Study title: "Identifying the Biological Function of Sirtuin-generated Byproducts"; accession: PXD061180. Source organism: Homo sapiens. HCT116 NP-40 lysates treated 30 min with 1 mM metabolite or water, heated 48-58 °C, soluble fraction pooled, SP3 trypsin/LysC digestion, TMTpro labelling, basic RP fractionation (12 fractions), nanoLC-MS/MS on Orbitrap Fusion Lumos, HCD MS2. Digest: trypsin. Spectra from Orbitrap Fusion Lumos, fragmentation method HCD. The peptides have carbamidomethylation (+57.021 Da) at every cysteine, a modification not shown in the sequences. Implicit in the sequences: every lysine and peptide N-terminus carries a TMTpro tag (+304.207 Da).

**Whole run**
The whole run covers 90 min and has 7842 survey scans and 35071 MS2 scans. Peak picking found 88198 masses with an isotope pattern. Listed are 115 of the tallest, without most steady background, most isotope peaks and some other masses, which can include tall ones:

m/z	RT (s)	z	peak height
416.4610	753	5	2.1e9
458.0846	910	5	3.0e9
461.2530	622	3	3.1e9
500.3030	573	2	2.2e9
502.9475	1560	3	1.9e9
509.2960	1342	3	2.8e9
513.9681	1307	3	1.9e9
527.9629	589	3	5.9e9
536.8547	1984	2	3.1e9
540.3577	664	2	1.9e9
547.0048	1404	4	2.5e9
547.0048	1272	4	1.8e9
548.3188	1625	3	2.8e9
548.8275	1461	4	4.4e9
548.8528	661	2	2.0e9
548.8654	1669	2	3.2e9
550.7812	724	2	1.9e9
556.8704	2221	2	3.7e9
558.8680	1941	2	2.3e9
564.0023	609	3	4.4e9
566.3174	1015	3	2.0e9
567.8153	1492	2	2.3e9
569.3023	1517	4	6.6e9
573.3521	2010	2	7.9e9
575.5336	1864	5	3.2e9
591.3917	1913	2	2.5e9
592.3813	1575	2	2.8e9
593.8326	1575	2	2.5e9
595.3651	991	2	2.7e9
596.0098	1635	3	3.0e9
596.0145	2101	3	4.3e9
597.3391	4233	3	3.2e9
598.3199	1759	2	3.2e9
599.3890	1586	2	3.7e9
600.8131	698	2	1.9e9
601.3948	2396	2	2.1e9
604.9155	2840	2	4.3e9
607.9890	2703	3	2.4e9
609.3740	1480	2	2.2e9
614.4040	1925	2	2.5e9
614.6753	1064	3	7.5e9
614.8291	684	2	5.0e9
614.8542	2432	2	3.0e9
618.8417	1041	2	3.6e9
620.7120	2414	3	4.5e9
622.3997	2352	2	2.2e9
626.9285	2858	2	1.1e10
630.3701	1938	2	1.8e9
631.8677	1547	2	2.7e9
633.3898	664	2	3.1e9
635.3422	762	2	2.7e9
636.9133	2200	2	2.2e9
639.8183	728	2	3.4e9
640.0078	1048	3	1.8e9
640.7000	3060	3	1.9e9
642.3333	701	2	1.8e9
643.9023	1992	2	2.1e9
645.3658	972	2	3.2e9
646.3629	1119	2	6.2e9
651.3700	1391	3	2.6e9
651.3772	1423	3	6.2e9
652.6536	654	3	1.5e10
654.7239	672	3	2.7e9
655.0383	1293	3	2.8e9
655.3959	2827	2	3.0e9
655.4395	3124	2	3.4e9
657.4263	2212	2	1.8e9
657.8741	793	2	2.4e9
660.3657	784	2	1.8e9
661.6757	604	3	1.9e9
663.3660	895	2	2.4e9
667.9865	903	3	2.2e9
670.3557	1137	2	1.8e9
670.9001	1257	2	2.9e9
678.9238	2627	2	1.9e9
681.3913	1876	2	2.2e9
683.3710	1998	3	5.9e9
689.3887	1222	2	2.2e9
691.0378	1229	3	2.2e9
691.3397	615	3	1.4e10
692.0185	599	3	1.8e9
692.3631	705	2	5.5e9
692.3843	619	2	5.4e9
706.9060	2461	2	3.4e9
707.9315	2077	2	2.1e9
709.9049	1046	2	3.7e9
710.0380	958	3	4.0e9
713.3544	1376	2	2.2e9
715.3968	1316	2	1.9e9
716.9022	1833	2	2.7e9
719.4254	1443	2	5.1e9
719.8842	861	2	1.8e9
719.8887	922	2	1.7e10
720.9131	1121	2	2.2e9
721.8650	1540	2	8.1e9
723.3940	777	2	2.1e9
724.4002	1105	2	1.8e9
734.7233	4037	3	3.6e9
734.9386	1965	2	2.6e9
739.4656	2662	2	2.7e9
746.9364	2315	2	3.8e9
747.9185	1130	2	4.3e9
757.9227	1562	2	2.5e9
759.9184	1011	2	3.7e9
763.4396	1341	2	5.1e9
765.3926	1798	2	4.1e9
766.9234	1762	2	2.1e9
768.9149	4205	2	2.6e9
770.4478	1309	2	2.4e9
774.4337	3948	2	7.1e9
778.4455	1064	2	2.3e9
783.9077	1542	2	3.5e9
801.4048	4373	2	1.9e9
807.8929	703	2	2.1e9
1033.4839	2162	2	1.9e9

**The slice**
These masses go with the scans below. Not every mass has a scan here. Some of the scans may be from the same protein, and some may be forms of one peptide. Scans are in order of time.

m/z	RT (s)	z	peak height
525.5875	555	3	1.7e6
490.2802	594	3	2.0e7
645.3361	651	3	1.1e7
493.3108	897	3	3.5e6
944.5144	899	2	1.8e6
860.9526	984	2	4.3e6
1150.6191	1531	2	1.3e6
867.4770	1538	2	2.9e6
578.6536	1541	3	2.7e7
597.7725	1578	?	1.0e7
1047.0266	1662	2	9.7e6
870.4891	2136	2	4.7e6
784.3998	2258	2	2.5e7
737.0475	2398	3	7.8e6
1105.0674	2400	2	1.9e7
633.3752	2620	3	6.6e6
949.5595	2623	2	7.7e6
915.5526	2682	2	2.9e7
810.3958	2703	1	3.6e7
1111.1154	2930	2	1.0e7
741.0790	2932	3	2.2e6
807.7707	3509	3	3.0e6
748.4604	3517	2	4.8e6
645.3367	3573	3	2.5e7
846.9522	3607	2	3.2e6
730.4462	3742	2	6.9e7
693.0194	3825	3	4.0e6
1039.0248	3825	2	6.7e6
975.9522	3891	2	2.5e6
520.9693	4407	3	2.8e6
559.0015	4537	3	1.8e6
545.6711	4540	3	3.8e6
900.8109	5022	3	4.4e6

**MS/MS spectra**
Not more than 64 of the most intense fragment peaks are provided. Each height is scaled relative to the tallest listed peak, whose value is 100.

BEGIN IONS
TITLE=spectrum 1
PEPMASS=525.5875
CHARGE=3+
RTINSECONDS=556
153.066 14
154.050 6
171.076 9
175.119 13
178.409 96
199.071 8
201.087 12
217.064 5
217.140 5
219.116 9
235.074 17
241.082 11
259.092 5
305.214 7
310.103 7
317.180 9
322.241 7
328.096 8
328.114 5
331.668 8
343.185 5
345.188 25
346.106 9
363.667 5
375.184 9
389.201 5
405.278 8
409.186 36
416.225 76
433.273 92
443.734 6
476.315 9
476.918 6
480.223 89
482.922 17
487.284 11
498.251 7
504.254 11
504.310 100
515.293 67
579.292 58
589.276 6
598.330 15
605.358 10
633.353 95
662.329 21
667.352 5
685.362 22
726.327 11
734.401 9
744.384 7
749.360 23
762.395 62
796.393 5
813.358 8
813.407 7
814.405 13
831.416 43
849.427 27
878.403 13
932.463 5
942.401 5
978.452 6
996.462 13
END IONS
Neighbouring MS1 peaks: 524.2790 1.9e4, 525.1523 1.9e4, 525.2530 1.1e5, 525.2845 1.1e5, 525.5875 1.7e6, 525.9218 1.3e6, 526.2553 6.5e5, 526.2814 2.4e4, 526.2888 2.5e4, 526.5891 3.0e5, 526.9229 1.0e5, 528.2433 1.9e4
Call: QAEESM[Oxidation]VASM[Oxidation]R
P(correct): 99%
Assigned peaks:
  153.066 y2-NH3²⁺
  175.119 y1
  201.087 internal AE
  217.064 internal SM[Oxidation]-H2O
  235.074 internal SM[Oxidation]
  241.082 internal EE-H2O
  259.092 internal EE
  305.214 tag ion
  331.668 y6-CH4SO²⁺
  345.188 y3-CH4SO
  363.667 y6²⁺
  405.278 a1
  409.186 y3
  416.225 y4-CH4SO
  433.273 b1
  476.315 a2
  480.223 y4
  487.284 b2-NH3
  504.254 precursor-CH4SO³⁺
  504.310 b2
  515.293 y5-CH4SO
  579.292 y5
  605.358 a3
  633.353 b3
  662.329 y6-CH4SO
  726.327 y6
  734.401 a4
  744.384 b4-H2O
  749.360 y7-CH4SO
  762.395 b4
  813.358 y7
  831.416 b5-H2O
  849.427 b5
  878.403 y8-CH4SO
  932.463 b6-CH4SO
  942.401 y8
  978.452 b6-H2O
  996.462 b6

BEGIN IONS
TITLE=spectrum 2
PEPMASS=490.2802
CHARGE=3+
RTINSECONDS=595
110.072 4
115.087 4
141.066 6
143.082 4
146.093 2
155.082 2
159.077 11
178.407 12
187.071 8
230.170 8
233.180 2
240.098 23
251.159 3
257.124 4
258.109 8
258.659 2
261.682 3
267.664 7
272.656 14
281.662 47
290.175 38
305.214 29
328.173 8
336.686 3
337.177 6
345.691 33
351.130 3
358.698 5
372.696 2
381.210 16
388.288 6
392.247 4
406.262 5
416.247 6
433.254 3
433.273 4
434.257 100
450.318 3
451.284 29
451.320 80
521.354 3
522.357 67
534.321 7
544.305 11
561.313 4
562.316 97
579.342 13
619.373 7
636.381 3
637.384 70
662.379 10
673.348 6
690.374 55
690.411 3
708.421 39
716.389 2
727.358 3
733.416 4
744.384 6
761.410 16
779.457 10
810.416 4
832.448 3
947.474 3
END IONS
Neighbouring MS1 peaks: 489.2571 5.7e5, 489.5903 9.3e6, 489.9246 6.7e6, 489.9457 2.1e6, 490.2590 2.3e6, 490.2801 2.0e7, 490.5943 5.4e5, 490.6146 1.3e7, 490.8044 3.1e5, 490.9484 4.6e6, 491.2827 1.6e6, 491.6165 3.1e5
Call: EQQAADAK
P(correct): 99%
Assigned peaks:
  115.087 internal AA-CO
  143.082 internal AA
  159.077 internal AD-CO
  187.071 internal AD
  257.124 internal QQ
  258.109 internal AAD
  261.682 y2²⁺
  305.214 tag ion
  406.262 a1
  434.257 b1
  451.320 y1
  522.357 y2
  534.321 a2
  544.305 b2-H2O
  562.316 b2
  619.373 y3-H2O
  637.384 y3
  662.379 a3
  673.348 b3-NH3
  690.374 b3
  690.411 y4-H2O
  708.421 y4
  733.416 a4
  744.384 b4-NH3
  761.410 b4
  779.457 y5
  832.448 b5
  947.474 b6

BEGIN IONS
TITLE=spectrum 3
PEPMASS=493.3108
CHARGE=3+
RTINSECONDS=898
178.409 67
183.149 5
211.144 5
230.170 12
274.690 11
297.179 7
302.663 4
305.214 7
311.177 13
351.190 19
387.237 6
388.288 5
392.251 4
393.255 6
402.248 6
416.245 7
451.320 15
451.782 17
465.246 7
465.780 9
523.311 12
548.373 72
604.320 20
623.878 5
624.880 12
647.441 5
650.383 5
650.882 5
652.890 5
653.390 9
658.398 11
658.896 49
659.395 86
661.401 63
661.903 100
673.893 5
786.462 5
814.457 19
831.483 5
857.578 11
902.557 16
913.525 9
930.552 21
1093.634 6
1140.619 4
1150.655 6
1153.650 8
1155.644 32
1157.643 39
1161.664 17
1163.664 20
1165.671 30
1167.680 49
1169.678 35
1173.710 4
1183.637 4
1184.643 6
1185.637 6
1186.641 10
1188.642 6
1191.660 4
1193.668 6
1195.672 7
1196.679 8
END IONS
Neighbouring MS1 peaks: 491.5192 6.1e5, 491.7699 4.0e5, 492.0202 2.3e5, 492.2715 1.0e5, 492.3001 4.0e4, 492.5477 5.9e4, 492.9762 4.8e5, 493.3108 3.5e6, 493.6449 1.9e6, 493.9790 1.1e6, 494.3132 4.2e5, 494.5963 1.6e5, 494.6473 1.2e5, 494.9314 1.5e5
Call: CRPLVPK
P(correct): 98%
Assigned peaks:
  274.690 y2²⁺
  302.663 b2-NH3²⁺
  305.214 tag ion
  311.177 b2²⁺
  351.190 b3-NH3²⁺
  416.245 b4²⁺
  451.320 y1
  465.246 b1
  465.780 b5²⁺
  548.373 y2
  604.320 b2-NH3
  647.441 y3
  814.457 b4-NH3
  831.483 b4
  857.578 y5
  902.557 a5
  913.525 b5-NH3
  930.552 b5

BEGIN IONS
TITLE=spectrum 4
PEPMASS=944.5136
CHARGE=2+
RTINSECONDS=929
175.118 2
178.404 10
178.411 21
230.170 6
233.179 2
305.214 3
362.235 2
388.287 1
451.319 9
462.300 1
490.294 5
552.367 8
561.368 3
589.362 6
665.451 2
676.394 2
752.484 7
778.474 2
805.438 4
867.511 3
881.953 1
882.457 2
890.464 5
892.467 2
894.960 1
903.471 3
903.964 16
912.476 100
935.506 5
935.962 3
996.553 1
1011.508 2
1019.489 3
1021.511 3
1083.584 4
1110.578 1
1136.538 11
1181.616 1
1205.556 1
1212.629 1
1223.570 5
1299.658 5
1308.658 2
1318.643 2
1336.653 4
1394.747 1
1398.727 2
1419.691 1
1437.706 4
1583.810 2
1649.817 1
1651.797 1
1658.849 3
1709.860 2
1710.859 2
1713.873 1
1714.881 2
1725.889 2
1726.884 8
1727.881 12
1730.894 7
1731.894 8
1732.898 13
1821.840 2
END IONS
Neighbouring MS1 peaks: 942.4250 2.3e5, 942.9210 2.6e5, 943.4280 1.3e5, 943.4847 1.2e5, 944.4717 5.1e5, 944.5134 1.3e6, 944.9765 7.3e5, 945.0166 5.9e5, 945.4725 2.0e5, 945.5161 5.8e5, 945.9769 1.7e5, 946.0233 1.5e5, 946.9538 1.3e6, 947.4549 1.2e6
Call: GQVSESEDSITK
P(correct): 99%
Assigned peaks:
  305.214 tag ion
  362.235 b1
  451.319 y1
  462.300 a2
  490.294 b2
  552.367 y2
  561.368 a3
  589.362 b3
  665.451 y3
  676.394 b4
  752.484 y4
  805.438 b5
  867.511 y5
  892.467 b6
  935.506 precursor-H2O²⁺
  996.553 y6
  1021.511 b7
  1083.584 y7
  1136.538 b8
  1205.556 b9-H2O
  1212.629 y8
  1223.570 b9
  1299.658 y9
  1308.658 a10
  1318.643 b10-H2O
  1336.653 b10
  1398.727 y10
  1419.691 b11-H2O
  1437.706 b11
Likely interfering peptide: SVNSSTMVAQQK [z=2] - y4 778.474, b7 1011.508, b8 1110.578, b9 1181.616

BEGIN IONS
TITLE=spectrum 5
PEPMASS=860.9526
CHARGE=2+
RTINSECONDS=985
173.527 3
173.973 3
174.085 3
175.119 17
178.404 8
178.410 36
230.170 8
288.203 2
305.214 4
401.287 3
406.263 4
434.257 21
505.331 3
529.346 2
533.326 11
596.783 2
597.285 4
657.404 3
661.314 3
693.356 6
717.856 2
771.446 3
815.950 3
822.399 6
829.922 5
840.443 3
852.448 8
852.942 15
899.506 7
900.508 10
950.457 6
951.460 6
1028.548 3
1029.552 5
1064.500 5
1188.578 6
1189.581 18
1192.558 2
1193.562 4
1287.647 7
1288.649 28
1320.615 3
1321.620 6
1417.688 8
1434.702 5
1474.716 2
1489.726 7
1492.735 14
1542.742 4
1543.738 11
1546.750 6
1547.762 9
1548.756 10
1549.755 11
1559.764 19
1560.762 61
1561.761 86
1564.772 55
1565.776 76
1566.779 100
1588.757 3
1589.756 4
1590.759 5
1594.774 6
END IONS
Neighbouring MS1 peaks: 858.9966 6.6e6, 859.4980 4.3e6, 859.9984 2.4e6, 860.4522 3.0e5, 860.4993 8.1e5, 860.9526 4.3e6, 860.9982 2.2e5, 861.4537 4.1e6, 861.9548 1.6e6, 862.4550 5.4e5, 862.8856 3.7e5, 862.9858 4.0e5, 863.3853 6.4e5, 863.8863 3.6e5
Call: EVCEQNQQLLR
P(correct): 99%
Assigned peaks:
  175.119 y1
  288.203 y2
  305.214 tag ion
  401.287 y3
  406.263 a1
  434.257 b1
  505.331 a2
  529.346 y4
  533.326 b2
  657.404 y5
  693.356 b3
  771.446 y6
  822.399 b4
  899.506 y7
  950.457 b5
  951.460 b5 iso1
  1028.548 y8
  1064.500 b6
  1188.578 y9
  1192.558 b7
  1287.647 y10
  1320.615 b8

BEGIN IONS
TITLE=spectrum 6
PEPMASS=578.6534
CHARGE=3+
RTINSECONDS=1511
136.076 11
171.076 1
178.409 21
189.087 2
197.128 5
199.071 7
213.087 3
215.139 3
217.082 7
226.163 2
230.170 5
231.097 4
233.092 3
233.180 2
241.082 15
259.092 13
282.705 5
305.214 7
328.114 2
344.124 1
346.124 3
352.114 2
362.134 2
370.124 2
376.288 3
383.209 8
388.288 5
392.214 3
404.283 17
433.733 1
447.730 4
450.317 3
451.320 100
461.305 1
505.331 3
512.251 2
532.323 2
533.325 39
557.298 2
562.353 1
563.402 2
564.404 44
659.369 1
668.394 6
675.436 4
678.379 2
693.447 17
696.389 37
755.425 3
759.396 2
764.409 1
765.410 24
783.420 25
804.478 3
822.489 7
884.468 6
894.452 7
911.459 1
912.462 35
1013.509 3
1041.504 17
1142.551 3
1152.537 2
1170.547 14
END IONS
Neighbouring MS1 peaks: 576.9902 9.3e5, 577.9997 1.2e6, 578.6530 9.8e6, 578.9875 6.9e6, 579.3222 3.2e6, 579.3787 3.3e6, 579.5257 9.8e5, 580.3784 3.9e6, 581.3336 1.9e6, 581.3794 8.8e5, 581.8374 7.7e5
Call: VEYSEEELK
P(correct): 99%
Assigned peaks:
  136.076 immonium Y
  189.087 internal SE-CO
  199.071 internal SE-H2O
  217.082 internal SE
  226.163 y1²⁺
  231.097 internal EE-CO
  241.082 internal EE-H2O
  259.092 internal EE
  282.705 y2²⁺
  305.214 tag ion
  328.114 internal SEE-H2O
  346.124 internal SEE
  376.288 a1
  404.283 b1
  451.320 y1
  505.331 a2
  533.325 b2
  564.404 y2
  668.394 a3
  675.436 y3-H2O
  678.379 b3-H2O
  693.447 y3
  696.389 b3
  755.425 a4
  765.410 b4-H2O
  783.420 b4
  804.478 y4-H2O
  822.489 y4
  884.468 a5
  894.452 b5-H2O
  912.462 b5
  1013.509 a6
  1041.504 b6
  1142.551 a7
  1152.537 b7-H2O
  1170.547 b7

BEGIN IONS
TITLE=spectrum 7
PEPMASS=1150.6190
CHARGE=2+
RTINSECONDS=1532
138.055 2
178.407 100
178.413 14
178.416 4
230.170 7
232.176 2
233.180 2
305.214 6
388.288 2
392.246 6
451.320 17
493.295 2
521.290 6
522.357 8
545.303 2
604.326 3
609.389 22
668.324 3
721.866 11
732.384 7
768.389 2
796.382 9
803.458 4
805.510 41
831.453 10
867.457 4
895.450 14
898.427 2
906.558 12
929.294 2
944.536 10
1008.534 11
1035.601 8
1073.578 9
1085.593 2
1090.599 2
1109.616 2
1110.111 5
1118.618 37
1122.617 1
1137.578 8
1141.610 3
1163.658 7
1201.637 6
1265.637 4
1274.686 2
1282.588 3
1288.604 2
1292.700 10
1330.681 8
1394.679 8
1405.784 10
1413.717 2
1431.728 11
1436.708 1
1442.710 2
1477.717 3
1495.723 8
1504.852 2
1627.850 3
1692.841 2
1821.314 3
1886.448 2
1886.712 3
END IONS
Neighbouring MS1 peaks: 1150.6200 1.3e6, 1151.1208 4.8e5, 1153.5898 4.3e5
Call: SEM[Oxidation]QVIEQETPVSAK
P(correct): 99%
Assigned peaks:
  305.214 tag ion
  392.246 b1
  451.320 y1
  493.295 a2
  521.290 b2
  522.357 y2
  604.326 b3-CH4SO
  609.389 y3
  668.324 b3
  732.384 b4-CH4SO
  768.389 a4
  796.382 b4
  805.510 y5
  831.453 b5-CH4SO
  867.457 a5
  895.450 b5
  906.558 y6
  944.536 b6-CH4SO
  1008.534 b6
  1035.601 y7
  1073.578 b7-CH4SO
  1118.618 precursor-CH4SO²⁺
  1137.578 b7
  1141.610 precursor-H2O²⁺
  1163.658 y8
  1201.637 b8-CH4SO
  1265.637 b8
  1274.686 y9-H2O
  1292.700 y9
  1330.681 b9-CH4SO
  1394.679 b9
  1405.784 y10
  1431.728 b10-CH4SO
  1477.717 b10-H2O
  1495.723 b10
  1504.852 y11
  1627.850 b12-CH4SO

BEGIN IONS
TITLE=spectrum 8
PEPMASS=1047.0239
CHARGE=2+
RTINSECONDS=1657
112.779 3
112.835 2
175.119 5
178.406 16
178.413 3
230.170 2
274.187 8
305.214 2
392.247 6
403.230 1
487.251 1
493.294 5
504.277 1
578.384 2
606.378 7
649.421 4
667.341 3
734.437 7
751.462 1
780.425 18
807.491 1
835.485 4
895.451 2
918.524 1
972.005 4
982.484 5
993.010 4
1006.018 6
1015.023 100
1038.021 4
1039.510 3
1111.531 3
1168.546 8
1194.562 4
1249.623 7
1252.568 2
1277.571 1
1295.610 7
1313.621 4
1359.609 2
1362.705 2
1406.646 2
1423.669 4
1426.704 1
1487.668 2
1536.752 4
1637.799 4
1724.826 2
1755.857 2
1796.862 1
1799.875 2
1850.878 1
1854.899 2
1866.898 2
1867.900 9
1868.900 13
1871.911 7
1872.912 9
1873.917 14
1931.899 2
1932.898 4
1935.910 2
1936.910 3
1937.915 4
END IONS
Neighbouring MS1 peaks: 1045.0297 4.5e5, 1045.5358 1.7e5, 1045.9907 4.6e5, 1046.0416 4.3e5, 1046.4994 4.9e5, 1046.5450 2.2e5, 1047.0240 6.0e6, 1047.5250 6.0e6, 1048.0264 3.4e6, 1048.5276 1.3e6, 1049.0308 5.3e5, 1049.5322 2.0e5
Call: STLQTM[Oxidation]ESDIYTEVR
P(correct): 99%
Assigned peaks:
  175.119 y1
  274.187 y2
  305.214 tag ion
  392.247 b1
  403.230 y3
  487.251 y4-NH3
  493.294 b2
  504.277 y4
  578.384 a3
  606.378 b3
  667.341 y5
  734.437 b4
  780.425 y6
  807.491 a5
  835.485 b5
  895.451 y7
  918.524 b6-CH4SO
  982.484 y8
  1015.023 precursor-CH4SO²⁺
  1038.021 precursor-H2O²⁺
  1111.531 y9
  1194.562 y10-CH4SO
  1249.623 b9-CH4SO
  1295.610 b9-H2O
  1313.621 b9
  1359.609 y11
  1362.705 b10-CH4SO
  1423.669 y12-CH4SO
  1426.704 b10
  1487.668 y12
  1536.752 y13-CH4SO
  1637.799 y14-CH4SO
  1755.857 b13-CH4SO

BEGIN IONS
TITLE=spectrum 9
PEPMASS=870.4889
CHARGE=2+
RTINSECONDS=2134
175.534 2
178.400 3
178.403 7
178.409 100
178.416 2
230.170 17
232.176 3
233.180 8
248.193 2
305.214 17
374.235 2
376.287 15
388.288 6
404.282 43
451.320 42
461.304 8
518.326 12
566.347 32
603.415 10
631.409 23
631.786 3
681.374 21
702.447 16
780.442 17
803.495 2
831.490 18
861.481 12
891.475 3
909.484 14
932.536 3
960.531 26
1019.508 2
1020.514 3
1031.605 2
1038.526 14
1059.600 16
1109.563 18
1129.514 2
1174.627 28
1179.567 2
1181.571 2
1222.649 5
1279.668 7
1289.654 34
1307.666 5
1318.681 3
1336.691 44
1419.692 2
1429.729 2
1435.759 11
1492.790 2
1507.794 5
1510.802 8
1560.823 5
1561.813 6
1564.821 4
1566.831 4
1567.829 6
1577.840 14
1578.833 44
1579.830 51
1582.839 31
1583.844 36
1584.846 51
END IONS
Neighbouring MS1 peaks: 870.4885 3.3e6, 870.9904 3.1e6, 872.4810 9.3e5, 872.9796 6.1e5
Call: unidentified

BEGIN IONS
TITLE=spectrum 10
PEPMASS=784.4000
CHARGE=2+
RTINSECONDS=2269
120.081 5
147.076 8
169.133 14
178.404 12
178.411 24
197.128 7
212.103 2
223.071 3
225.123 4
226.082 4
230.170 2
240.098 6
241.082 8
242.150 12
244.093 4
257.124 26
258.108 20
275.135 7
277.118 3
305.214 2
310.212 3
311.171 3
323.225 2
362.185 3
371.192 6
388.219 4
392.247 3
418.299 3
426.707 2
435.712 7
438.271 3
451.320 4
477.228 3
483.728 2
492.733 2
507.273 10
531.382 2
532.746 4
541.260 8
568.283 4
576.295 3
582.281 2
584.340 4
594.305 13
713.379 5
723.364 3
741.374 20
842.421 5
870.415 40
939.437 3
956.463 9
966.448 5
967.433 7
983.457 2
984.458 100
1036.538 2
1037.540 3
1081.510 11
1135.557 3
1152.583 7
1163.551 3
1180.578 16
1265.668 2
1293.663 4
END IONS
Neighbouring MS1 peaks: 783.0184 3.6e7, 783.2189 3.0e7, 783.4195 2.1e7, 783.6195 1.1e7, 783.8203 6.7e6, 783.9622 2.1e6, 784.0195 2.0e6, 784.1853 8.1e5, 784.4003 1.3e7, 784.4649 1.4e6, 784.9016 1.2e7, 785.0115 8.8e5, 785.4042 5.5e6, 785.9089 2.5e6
Call: SDSFENPVLQQ
P(correct): 99%
Assigned peaks:
  120.081 immonium F
  147.076 y1
  169.133 internal PV-CO
  197.128 internal PV
  212.103 internal NP
  226.082 internal EN-H2O
  242.150 internal LQ
  244.093 internal EN
  257.124 y2-H2O
  258.108 y2-NH3
  275.135 y2
  277.118 internal FE
  305.214 tag ion
  310.212 internal PVL
  311.171 internal NPV
  371.192 y3-NH3
  388.219 y3
  392.247 b1
  438.271 internal PVLQ
  507.273 b2
  576.295 b3-H2O
  584.340 y5
  594.305 b3
  713.379 a4
  723.364 b4-H2O
  741.374 b4
  842.421 a5
  870.415 b5
  956.463 a6
  966.448 b6-H2O
  967.433 b6-NH3
  984.458 b6
  1081.510 b7
  1152.583 a8
  1163.551 b8-NH3
  1180.578 b8
  1265.668 a9
  1293.663 b9

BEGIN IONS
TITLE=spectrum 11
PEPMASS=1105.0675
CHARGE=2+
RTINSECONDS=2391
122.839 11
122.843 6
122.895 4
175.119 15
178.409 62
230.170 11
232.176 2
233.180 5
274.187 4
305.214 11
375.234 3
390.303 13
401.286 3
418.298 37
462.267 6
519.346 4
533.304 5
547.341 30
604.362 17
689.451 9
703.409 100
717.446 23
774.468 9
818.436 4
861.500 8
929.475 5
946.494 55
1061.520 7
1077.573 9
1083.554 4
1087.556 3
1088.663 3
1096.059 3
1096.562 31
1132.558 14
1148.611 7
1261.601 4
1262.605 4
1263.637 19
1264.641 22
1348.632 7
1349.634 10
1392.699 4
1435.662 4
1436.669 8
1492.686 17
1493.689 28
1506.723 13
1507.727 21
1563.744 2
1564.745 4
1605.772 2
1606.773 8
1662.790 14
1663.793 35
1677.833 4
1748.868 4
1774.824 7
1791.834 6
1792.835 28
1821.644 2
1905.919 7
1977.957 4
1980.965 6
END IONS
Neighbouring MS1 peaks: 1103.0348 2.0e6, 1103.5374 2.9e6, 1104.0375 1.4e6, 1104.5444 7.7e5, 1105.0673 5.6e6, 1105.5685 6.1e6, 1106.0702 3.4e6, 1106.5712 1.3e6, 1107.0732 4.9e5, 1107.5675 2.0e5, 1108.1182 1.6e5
Call: LEGLGSSEADQDGLASTVR
P(correct): 99%
Assigned peaks:
  175.119 y1
  274.187 y2
  305.214 tag ion
  375.234 y3
  390.303 a1
  418.298 b1
  462.267 y4
  519.346 a2
  533.304 y5
  547.341 b2
  604.362 b3
  689.451 a4
  703.409 y7
  717.446 b4
  774.468 b5
  818.436 y8
  861.500 b6
  929.475 y9-NH3
  946.494 y9
  1061.520 y10
  1077.573 b8
  1096.059 precursor-H2O²⁺
  1096.562 precursor-NH3²⁺
  1132.558 y11
  1148.611 b9
  1261.601 y12
  1262.605 y12 iso1
  1263.637 b10
  1264.641 b10 iso1
  1348.632 y13
  1349.634 y13 iso1
  1435.662 y14
  1492.686 y15
  1493.689 y15 iso1
  1506.723 b12
  1507.727 b12 iso1
  1563.744 b13
  1564.745 b13 iso1
  1605.772 y16
  1662.790 y17
  1791.834 y18

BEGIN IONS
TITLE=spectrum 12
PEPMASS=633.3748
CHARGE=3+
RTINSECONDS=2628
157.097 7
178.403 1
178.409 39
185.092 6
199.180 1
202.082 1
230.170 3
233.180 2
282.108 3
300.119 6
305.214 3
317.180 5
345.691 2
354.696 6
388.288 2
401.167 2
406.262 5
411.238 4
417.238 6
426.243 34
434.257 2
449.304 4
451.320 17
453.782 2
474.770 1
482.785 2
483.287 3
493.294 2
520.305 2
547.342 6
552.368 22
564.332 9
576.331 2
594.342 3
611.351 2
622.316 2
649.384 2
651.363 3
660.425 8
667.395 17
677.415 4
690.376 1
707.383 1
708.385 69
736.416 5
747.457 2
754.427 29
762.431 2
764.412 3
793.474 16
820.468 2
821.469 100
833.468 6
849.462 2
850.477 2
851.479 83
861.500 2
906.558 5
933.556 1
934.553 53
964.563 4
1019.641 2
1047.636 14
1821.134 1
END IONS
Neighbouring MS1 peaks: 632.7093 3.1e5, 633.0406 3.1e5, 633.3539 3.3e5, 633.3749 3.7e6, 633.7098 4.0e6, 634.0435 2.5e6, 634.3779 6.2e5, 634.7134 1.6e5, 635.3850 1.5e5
Call: TSTGGLLLPSDTK
P(correct): 99%
Assigned peaks:
  157.097 internal PS-CO
  185.092 internal PS
  282.108 internal PSD-H2O
  300.119 internal PSD
  305.214 tag ion
  401.167 internal PSDT
  406.262 b1
  417.238 y5-H2O²⁺
  426.243 y5²⁺
  451.320 y1
  482.785 y6²⁺
  483.287 y6²⁺ iso1
  493.294 b2
  552.368 y2
  576.331 b3-H2O
  594.342 b3
  649.384 y3-H2O
  651.363 b4
  667.395 y3
  690.376 b5-H2O
  708.385 b5
  736.416 y4-H2O
  754.427 y4
  793.474 a6
  821.469 b6
  833.468 y5-H2O
  851.479 y5
  906.558 a7
  934.553 b7
  964.563 y6
  1019.641 a8
  1047.636 b8

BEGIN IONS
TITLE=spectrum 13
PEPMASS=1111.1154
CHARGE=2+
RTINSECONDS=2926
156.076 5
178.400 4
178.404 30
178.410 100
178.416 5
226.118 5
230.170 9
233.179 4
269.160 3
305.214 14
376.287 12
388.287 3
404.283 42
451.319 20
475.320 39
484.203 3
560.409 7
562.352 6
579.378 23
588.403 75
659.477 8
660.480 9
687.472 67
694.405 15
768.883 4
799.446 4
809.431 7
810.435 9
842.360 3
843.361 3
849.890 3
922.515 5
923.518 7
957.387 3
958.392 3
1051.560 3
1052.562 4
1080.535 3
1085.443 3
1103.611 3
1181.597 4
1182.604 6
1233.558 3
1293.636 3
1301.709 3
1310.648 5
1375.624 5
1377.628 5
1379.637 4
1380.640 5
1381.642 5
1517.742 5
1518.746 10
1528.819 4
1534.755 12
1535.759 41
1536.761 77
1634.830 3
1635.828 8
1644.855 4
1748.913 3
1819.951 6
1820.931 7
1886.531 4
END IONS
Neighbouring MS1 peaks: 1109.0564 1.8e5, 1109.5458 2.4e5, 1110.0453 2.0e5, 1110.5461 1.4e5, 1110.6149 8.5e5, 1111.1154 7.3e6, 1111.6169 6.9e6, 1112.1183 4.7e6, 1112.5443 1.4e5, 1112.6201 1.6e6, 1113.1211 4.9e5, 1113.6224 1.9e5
Call: VALVPQEEELDDQK
P(correct): 99%
Assigned peaks:
  226.118 internal PQ
  305.214 tag ion
  376.287 a1
  404.283 b1
  451.319 y1
  475.320 b2
  484.203 internal PQEE
  560.409 a3
  562.352 y2-NH3
  579.378 y2
  588.403 b3
  659.477 a4
  687.472 b4
  694.405 y3
  809.431 y4
  922.515 y5
  1051.560 y6
  1534.755 y10

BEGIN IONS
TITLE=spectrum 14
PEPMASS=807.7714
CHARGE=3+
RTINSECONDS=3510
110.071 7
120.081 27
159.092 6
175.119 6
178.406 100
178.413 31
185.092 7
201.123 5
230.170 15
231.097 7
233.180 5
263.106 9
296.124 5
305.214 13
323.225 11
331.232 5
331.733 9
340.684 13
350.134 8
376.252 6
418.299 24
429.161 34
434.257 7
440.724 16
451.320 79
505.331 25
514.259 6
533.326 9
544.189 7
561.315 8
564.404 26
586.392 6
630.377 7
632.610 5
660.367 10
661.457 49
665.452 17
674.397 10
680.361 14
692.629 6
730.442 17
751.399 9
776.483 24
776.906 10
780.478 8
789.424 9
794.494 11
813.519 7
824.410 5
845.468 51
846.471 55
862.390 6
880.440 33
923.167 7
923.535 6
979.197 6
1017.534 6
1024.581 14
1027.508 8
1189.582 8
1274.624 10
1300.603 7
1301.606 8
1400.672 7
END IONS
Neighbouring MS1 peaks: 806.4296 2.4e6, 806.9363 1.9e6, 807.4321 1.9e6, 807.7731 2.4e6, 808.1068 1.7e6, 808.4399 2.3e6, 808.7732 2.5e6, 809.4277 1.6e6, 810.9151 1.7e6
Call: LSPQDPSEDVSSVDPLK
P(correct): 99%
Assigned peaks:
  305.214 tag ion
  331.232 y3²⁺
  418.299 b1
  429.161 internal DPSE
  451.320 y1
  505.331 b2
  564.404 y2
  661.457 y3
  730.442 b4
  776.483 y4
  845.468 b5
  846.471 b5 iso1
Likely interfering peptide: EVM[Oxidation]AEFSDAVTEETLK [z=3] - b2 533.326, y3 665.452, b3 680.361, b4 751.399, y4 794.494, b5 880.440, y5 923.535, y6 1024.581, b6 1027.508, b9 1300.603

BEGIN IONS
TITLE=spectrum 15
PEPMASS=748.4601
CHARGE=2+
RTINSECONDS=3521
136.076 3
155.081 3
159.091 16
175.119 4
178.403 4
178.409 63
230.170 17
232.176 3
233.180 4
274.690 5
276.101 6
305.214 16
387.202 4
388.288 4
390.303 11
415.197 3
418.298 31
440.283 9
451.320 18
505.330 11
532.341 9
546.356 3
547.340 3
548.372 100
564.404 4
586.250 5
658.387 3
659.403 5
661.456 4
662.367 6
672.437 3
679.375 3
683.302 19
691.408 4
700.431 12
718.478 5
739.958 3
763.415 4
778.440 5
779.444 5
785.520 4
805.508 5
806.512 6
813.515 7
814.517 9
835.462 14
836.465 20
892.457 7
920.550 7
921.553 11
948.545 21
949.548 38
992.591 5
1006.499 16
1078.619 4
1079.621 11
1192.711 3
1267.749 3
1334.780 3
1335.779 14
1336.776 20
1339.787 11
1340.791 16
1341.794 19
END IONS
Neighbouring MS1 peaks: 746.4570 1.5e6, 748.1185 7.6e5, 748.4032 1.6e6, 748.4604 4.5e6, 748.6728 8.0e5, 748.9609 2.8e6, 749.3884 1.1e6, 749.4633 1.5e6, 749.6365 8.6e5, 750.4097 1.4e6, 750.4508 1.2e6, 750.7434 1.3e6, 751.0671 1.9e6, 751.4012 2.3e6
Call: LSWSGIPK
P(correct): 90%
Assigned peaks:
  159.091 immonium W
  305.214 tag ion
  390.303 a1
  418.298 b1
  451.320 y1
  505.330 b2
  548.372 y2
  661.456 y3
  691.408 b3
  718.478 y4
  778.440 b4
  779.444 b4 iso1
  805.508 y5
  835.462 b5
  920.550 a6
  948.545 b6
  1078.619 y7

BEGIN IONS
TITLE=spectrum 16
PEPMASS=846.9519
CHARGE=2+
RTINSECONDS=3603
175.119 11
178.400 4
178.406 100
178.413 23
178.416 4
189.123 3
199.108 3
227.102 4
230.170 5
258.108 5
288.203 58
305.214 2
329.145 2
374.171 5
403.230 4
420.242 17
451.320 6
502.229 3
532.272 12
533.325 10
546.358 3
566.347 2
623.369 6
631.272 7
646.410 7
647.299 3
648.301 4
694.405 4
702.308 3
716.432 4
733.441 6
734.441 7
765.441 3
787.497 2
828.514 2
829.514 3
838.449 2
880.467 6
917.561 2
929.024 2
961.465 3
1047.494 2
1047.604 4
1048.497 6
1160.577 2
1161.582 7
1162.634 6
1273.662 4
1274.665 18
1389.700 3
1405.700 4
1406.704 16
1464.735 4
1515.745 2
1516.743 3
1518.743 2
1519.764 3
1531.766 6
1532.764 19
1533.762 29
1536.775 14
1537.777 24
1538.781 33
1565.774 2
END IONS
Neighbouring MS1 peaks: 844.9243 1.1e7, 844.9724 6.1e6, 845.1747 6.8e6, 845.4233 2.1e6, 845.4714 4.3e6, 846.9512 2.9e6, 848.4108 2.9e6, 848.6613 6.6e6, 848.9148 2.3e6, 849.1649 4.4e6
Call: DIISIAEDEDLR
P(correct): 99%
Assigned peaks:
  175.119 y1
  288.203 y2
  305.214 tag ion
  403.230 y3
  420.242 b1
  532.272 y4
  533.325 b2
  646.410 b3
  647.299 y5
  733.441 b4
  828.514 b5-H2O
  917.561 b6
  1047.494 y9
  1160.577 y10
  1273.662 y11
  1405.700 b10

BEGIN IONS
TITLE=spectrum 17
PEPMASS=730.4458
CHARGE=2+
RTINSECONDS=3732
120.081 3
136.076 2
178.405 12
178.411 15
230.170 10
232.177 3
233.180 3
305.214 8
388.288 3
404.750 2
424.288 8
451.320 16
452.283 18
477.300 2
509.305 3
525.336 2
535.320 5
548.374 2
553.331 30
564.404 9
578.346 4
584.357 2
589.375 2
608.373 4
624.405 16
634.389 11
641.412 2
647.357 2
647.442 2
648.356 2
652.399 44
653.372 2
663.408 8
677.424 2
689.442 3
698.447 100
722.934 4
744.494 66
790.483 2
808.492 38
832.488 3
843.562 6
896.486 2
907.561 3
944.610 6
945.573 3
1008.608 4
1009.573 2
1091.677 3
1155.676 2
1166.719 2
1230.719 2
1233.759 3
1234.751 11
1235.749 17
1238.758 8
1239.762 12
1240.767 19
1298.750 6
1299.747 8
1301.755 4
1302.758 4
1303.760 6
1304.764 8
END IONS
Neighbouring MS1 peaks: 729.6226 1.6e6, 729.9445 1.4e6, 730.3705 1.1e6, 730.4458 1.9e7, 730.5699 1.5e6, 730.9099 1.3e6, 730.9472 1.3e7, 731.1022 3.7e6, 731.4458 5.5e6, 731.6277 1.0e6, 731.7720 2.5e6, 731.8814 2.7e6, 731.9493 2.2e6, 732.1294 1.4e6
Call: FTVPM[Oxidation]LK
P(correct): 99%
Assigned peaks:
  120.081 immonium F
  305.214 tag ion
  404.750 y4²⁺
  424.288 a1
  451.320 y1
  452.283 b1
  525.336 a2
  535.320 b2-H2O
  553.331 b2
  564.404 y2
  624.405 a3
  634.389 b3-H2O
  647.442 y3-CH4SO
  652.399 b3
  698.447 precursor-CH4SO²⁺
  744.494 y4-CH4SO
  790.483 y4-H2O
  808.492 y4
  832.488 b5-CH4SO
  843.562 y5-CH4SO
  896.486 b5
  907.561 y5
  944.610 y6-CH4SO
  945.573 b6-CH4SO
  1008.608 y6
  1009.573 b6

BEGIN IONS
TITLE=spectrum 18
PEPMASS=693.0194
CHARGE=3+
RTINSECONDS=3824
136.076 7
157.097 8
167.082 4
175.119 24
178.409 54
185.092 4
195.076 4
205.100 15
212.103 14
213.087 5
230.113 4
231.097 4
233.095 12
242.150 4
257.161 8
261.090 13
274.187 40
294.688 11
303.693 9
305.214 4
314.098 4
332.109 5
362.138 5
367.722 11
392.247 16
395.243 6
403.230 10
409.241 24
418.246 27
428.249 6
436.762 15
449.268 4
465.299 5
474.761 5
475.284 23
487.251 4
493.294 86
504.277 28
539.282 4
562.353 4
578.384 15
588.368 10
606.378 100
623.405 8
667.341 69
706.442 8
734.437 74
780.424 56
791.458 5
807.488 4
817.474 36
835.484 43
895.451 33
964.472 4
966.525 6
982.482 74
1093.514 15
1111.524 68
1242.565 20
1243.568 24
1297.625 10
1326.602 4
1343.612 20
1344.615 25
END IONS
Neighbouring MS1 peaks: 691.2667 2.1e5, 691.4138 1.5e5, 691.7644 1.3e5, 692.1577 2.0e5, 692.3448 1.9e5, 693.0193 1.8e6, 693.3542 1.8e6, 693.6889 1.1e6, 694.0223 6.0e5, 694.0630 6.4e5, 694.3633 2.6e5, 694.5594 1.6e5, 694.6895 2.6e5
Relative to scan 8, the neutral mass is about 16.00 Da lighter. Shared peaks include scan 8's y2, y3, y4, y5, y6, y7, y8 and y9. Moved by the same mass: scan 8's b9 to 1297.625, y11 to 1343.612.
Call: STLQTMESDIYTEVR
P(correct): 99%
Assigned peaks:
  136.076 immonium Y
  175.119 y1
  205.100 internal TM-CO
  212.103 internal QT-H2O
  213.087 internal TE-H2O
  230.113 internal QT
  231.097 internal TE
  233.095 internal TM
  242.150 internal LQ
  257.161 y2-NH3
  261.090 internal ME
  274.187 y2
  305.214 tag ion
  314.098 internal ESD-H2O
  332.109 internal ESD
  362.138 internal TME
  392.247 b1
  403.230 y3
  465.299 a2
  475.284 b2-H2O
  487.251 y4-NH3
  493.294 b2
  504.277 y4
  578.384 a3
  588.368 b3-H2O
  606.378 b3
  667.341 y5
  706.442 a4
  734.437 b4
  780.424 y6
  807.488 a5
  817.474 b5-H2O
  835.484 b5
  895.451 y7
  964.472 y8-H2O
  966.525 b6
  982.482 y8
  1093.514 y9-H2O
  1111.524 y9
  1242.565 y10
  1243.568 y10 iso1
  1297.625 b9
  1343.612 y11
  1344.615 y11 iso1

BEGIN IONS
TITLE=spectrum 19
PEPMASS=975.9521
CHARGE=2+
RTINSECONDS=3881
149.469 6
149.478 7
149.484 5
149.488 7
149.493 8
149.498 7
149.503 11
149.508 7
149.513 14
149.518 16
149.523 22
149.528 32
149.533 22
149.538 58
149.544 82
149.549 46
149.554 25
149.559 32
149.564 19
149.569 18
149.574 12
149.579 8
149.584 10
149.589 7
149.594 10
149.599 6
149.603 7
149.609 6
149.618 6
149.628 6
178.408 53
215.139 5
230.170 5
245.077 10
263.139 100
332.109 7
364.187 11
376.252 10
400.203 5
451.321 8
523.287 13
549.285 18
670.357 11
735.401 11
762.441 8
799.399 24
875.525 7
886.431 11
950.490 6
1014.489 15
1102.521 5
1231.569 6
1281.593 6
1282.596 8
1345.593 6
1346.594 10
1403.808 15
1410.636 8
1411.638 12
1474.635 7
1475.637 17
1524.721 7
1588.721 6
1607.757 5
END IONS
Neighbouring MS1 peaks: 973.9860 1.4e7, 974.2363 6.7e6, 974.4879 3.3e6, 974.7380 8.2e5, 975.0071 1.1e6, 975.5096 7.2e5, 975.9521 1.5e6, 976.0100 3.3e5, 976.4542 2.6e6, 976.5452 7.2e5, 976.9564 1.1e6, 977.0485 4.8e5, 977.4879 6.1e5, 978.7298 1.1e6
Call: AM[Oxidation]FESQSEDELTPF
P(correct): 99%
Assigned peaks:
  263.139 y2
  332.109 internal SED
  364.187 y3
  376.252 b1
  523.287 b2
  670.357 b3
  735.401 b4-CH4SO
  799.399 b4
  886.431 b5
  950.490 b6-CH4SO
  1014.489 b6
  1281.593 b9-CH4SO
  1282.596 b9-CH4SO iso1
  1345.593 b9
  1410.636 b10-CH4SO
  1411.638 b10-CH4SO iso1
  1474.635 b10

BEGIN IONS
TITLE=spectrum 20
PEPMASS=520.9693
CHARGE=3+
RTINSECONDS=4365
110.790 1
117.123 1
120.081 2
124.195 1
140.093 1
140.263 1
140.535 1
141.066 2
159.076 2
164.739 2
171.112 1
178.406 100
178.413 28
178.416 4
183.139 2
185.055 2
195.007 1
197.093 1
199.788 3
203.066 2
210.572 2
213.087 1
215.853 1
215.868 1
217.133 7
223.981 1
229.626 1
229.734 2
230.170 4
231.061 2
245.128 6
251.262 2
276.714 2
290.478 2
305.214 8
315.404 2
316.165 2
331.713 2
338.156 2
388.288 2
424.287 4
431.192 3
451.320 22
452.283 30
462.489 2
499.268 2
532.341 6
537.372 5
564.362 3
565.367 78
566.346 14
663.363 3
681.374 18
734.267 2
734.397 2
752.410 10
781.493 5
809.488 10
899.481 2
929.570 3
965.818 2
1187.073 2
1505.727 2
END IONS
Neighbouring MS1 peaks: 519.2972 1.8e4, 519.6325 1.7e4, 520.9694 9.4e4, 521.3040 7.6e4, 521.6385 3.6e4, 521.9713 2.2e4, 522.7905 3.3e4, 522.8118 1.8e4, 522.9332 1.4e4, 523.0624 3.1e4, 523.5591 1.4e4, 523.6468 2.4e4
Call: FLPFADDK
P(correct): 99%
Assigned peaks:
  120.081 immonium F
  203.066 internal DD-CO
  217.133 internal PF-CO
  231.061 internal DD
  245.128 internal PF
  305.214 tag ion
  316.165 internal PFA
  424.287 a1
  431.192 internal PFAD
  451.320 y1
  452.283 b1
  537.372 a2
  565.367 b2
  566.346 y2
  663.363 y3-H2O
  681.374 y3
  734.397 y4-H2O
  752.410 y4
  781.493 a4
  809.488 b4
  899.481 y5

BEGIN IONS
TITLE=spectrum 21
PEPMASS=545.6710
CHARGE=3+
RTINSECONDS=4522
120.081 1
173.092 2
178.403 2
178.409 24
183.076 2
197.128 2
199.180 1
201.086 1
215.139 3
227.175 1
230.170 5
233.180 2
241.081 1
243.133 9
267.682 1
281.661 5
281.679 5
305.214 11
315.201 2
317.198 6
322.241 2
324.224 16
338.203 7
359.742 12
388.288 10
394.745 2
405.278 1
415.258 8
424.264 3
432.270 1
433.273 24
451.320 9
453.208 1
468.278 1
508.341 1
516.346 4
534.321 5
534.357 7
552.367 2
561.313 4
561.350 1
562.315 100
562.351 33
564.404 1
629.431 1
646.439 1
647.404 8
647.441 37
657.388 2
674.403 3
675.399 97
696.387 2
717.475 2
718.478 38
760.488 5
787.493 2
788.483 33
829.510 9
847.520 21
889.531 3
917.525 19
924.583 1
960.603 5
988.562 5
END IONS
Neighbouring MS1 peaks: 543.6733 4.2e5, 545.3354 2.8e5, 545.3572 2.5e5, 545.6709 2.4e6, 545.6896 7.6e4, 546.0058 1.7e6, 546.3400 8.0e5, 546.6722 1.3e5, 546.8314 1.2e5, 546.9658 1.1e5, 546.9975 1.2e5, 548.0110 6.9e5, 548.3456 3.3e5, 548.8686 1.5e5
Call: QELLEALT[Dehydrated]K
P(correct): 90%
Assigned peaks:
  173.092 internal EA-CO
  183.076 internal EA-H2O
  197.128 internal LT[Dehydrated]
  199.180 internal LL-CO
  201.086 internal EA
  215.139 internal EL-CO
  227.175 internal LL
  243.133 internal EL
  267.682 y2²⁺
  305.214 tag ion
  324.224 y3²⁺
  359.742 y4²⁺
  405.278 a1
  415.258 y5-H2O²⁺
  424.264 y5²⁺
  433.273 b1
  451.320 y1
  516.346 y2-H2O
  534.321 a2
  534.357 y2
  562.315 b2
  629.431 y3-H2O
  647.404 a3
  647.441 y3
  657.388 b3-H2O
  675.399 b3
  718.478 y4
  760.488 a4
  788.483 b4
  829.510 y5-H2O
  847.520 y5
  889.531 a5
  917.525 b5
  960.603 y6
  988.562 b6

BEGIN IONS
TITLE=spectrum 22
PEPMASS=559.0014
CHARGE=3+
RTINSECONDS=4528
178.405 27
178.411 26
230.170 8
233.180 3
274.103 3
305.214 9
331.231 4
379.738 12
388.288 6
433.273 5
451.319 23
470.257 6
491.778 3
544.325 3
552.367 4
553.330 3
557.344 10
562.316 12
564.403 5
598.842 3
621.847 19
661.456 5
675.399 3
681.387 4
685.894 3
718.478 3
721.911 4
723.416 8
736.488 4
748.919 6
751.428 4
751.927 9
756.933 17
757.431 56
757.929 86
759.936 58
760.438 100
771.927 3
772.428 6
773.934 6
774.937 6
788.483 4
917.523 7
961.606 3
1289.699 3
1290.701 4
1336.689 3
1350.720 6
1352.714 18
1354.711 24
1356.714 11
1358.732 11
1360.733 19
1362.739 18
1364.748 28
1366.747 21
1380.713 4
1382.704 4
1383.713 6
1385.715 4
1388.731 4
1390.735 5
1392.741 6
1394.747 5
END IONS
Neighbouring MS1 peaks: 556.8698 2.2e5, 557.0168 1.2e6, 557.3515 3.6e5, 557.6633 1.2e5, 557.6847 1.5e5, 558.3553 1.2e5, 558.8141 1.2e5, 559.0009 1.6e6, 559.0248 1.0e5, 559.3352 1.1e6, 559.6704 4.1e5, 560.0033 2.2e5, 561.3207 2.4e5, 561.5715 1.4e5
Call: QELLEALTK with a sodium ion in place of a proton (+21.982 Da); the site is not settled
P(correct): 40%
Alternatives: something else (60%)
Assigned peaks:
  305.214 tag ion
  433.273 b1
  451.319 y1
  552.367 y2
  553.330 precursor-NH3³⁺
  557.344 y7²⁺
  562.316 b2
  675.399 b3
  718.478 y4-H2O
  736.488 y4
  788.483 b4

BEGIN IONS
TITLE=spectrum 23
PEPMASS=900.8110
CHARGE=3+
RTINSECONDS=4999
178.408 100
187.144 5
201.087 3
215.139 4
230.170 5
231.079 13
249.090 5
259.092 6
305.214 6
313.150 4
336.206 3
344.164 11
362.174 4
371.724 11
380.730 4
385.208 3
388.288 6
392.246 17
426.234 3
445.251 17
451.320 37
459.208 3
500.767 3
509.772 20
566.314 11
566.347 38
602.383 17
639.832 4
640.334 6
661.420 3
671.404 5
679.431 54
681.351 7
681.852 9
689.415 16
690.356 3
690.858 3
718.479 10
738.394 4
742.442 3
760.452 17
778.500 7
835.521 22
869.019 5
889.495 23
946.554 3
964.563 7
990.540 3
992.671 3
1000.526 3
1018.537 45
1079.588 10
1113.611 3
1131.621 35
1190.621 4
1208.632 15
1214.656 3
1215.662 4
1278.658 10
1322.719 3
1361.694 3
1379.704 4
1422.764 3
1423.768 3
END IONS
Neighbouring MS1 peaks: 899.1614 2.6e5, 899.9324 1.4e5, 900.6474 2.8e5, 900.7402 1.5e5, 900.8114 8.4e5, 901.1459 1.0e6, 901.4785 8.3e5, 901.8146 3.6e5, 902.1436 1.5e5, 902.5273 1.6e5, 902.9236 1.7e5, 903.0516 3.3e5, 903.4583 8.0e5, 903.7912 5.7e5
Call: SPLSAEELM[Oxidation]TIEDEGVLDK
P(correct): 99%
Assigned peaks:
  187.144 internal TI-CO
  201.087 internal AE
  215.139 internal TI
  231.079 internal M[Oxidation]T-H2O
  249.090 internal M[Oxidation]T
  259.092 internal EE
  305.214 tag ion
  344.164 internal LM[Oxidation]T-H2O
  362.174 internal LM[Oxidation]T
  385.208 internal GVLD
  392.246 b1
  451.320 y1
  459.208 internal TIED
  566.347 y2
  602.383 b3
  661.420 y3-H2O
  671.404 b4-H2O
  679.431 y3
  689.415 b4
  742.442 b5-H2O
  760.452 b5
  778.500 y4
  835.521 y5
  889.495 b6
  946.554 y6-H2O
  964.563 y6
  990.540 a7
  1000.526 b7-H2O
  1018.537 b7
  1079.588 y7
  1113.611 b8-H2O
  1131.621 b8
  1190.621 y8-H2O
  1208.632 y8
  1214.656 b9-CH4SO
  1215.662 b9-CH4SO iso1
  1278.658 b9
  1361.694 b10-H2O
  1379.704 b10
  1422.764 y10
  1423.768 y10 iso1

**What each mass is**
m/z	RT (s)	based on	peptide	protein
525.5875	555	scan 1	QAEESM[Oxidation]VASM[Oxidation]R	ARFGAP2
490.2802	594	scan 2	EQQAADAK	ARFGAP2
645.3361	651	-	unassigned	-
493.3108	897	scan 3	CRPLVPK	KIF4A (or a close relative)
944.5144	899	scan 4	GQVSESEDSITK	KIF4A
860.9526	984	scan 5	EVCEQNQQLLR	KIF4A
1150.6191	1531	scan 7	SEM[Oxidation]QVIEQETPVSAK	ARFGAP2
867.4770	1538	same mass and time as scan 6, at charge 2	VEYSEEELK	XRCC6
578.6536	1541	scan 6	VEYSEEELK	XRCC6
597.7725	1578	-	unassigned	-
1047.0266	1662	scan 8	STLQTM[Oxidation]ESDIYTEVR	CKAP4
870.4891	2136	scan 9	unassigned	-
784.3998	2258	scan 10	SDSFENPVLQQ	XRCC6
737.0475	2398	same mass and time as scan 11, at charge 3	LEGLGSSEADQDGLASTVR	CKAP4
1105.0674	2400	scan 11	LEGLGSSEADQDGLASTVR	CKAP4
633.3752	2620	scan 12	TSTGGLLLPSDTK	XRCC6
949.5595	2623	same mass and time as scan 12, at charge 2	TSTGGLLLPSDTK	XRCC6
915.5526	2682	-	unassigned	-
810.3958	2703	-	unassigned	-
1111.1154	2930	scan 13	VALVPQEEELDDQK	XRCC6
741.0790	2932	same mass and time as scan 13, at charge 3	VALVPQEEELDDQK	XRCC6
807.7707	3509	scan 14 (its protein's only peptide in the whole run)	LSPQDPSEDVSSVDPLK	HS1BP3 (rests on one peptide)
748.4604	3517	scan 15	LSWSGIPK	-
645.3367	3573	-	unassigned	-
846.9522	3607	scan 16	DIISIAEDEDLR	XRCC6
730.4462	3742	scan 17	FTVPM[Oxidation]LK	XRCC6
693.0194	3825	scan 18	STLQTMESDIYTEVR	CKAP4
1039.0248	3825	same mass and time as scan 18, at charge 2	STLQTMESDIYTEVR	CKAP4
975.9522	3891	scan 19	AM[Oxidation]FESQSEDELTPF	XRCC6
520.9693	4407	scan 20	FLPFADDK	XRCC6
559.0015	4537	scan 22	QELLEALTK with a sodium ion in place of a proton (+21.982 Da); the site is not settled (only a guess)	XRCC6, if the peptide is right
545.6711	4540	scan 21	QELLEALT[Dehydrated]K	XRCC6
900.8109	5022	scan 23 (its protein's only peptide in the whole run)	SPLSAEELM[Oxidation]TIEDEGVLDK	SMTN (rests on one peptide)

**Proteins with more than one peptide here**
- Scans 1, 2 and 7: 3 peptides of ADP-ribosylation factor GTPase-activating protein 2 (ARFGAP2, Q8N6H7). These scans cover residues 256-263, 265-275 and 322-336 of its 521 residues.
- Scans 3, 4 and 5: 3 peptides of Chromosome-associated kinesin KIF4A (KIF4A, O95239). These scans cover residues 16-22, 807-818 and 975-985 of its 1232 residues. 1 of the peptides could also come from a close relative.
- Scans 6, 10, 12, 13, 16, 17, 19, 20 and 21: 9 peptides of X-ray repair cross-complementing protein 6 (XRCC6, P12956). These scans cover residues 47-60, 219-230, 305-317, 411-424, 436-443, 475-485, 557-565, 576-582 and 597-605 of its 609 residues. Scan 22 may belong here too.
- Scans 8, 11 and 18: 2 peptides of Cytoskeleton-associated protein 4 (CKAP4, Q07065). These scans cover residues 312-326 and 455-473 of its 602 residues.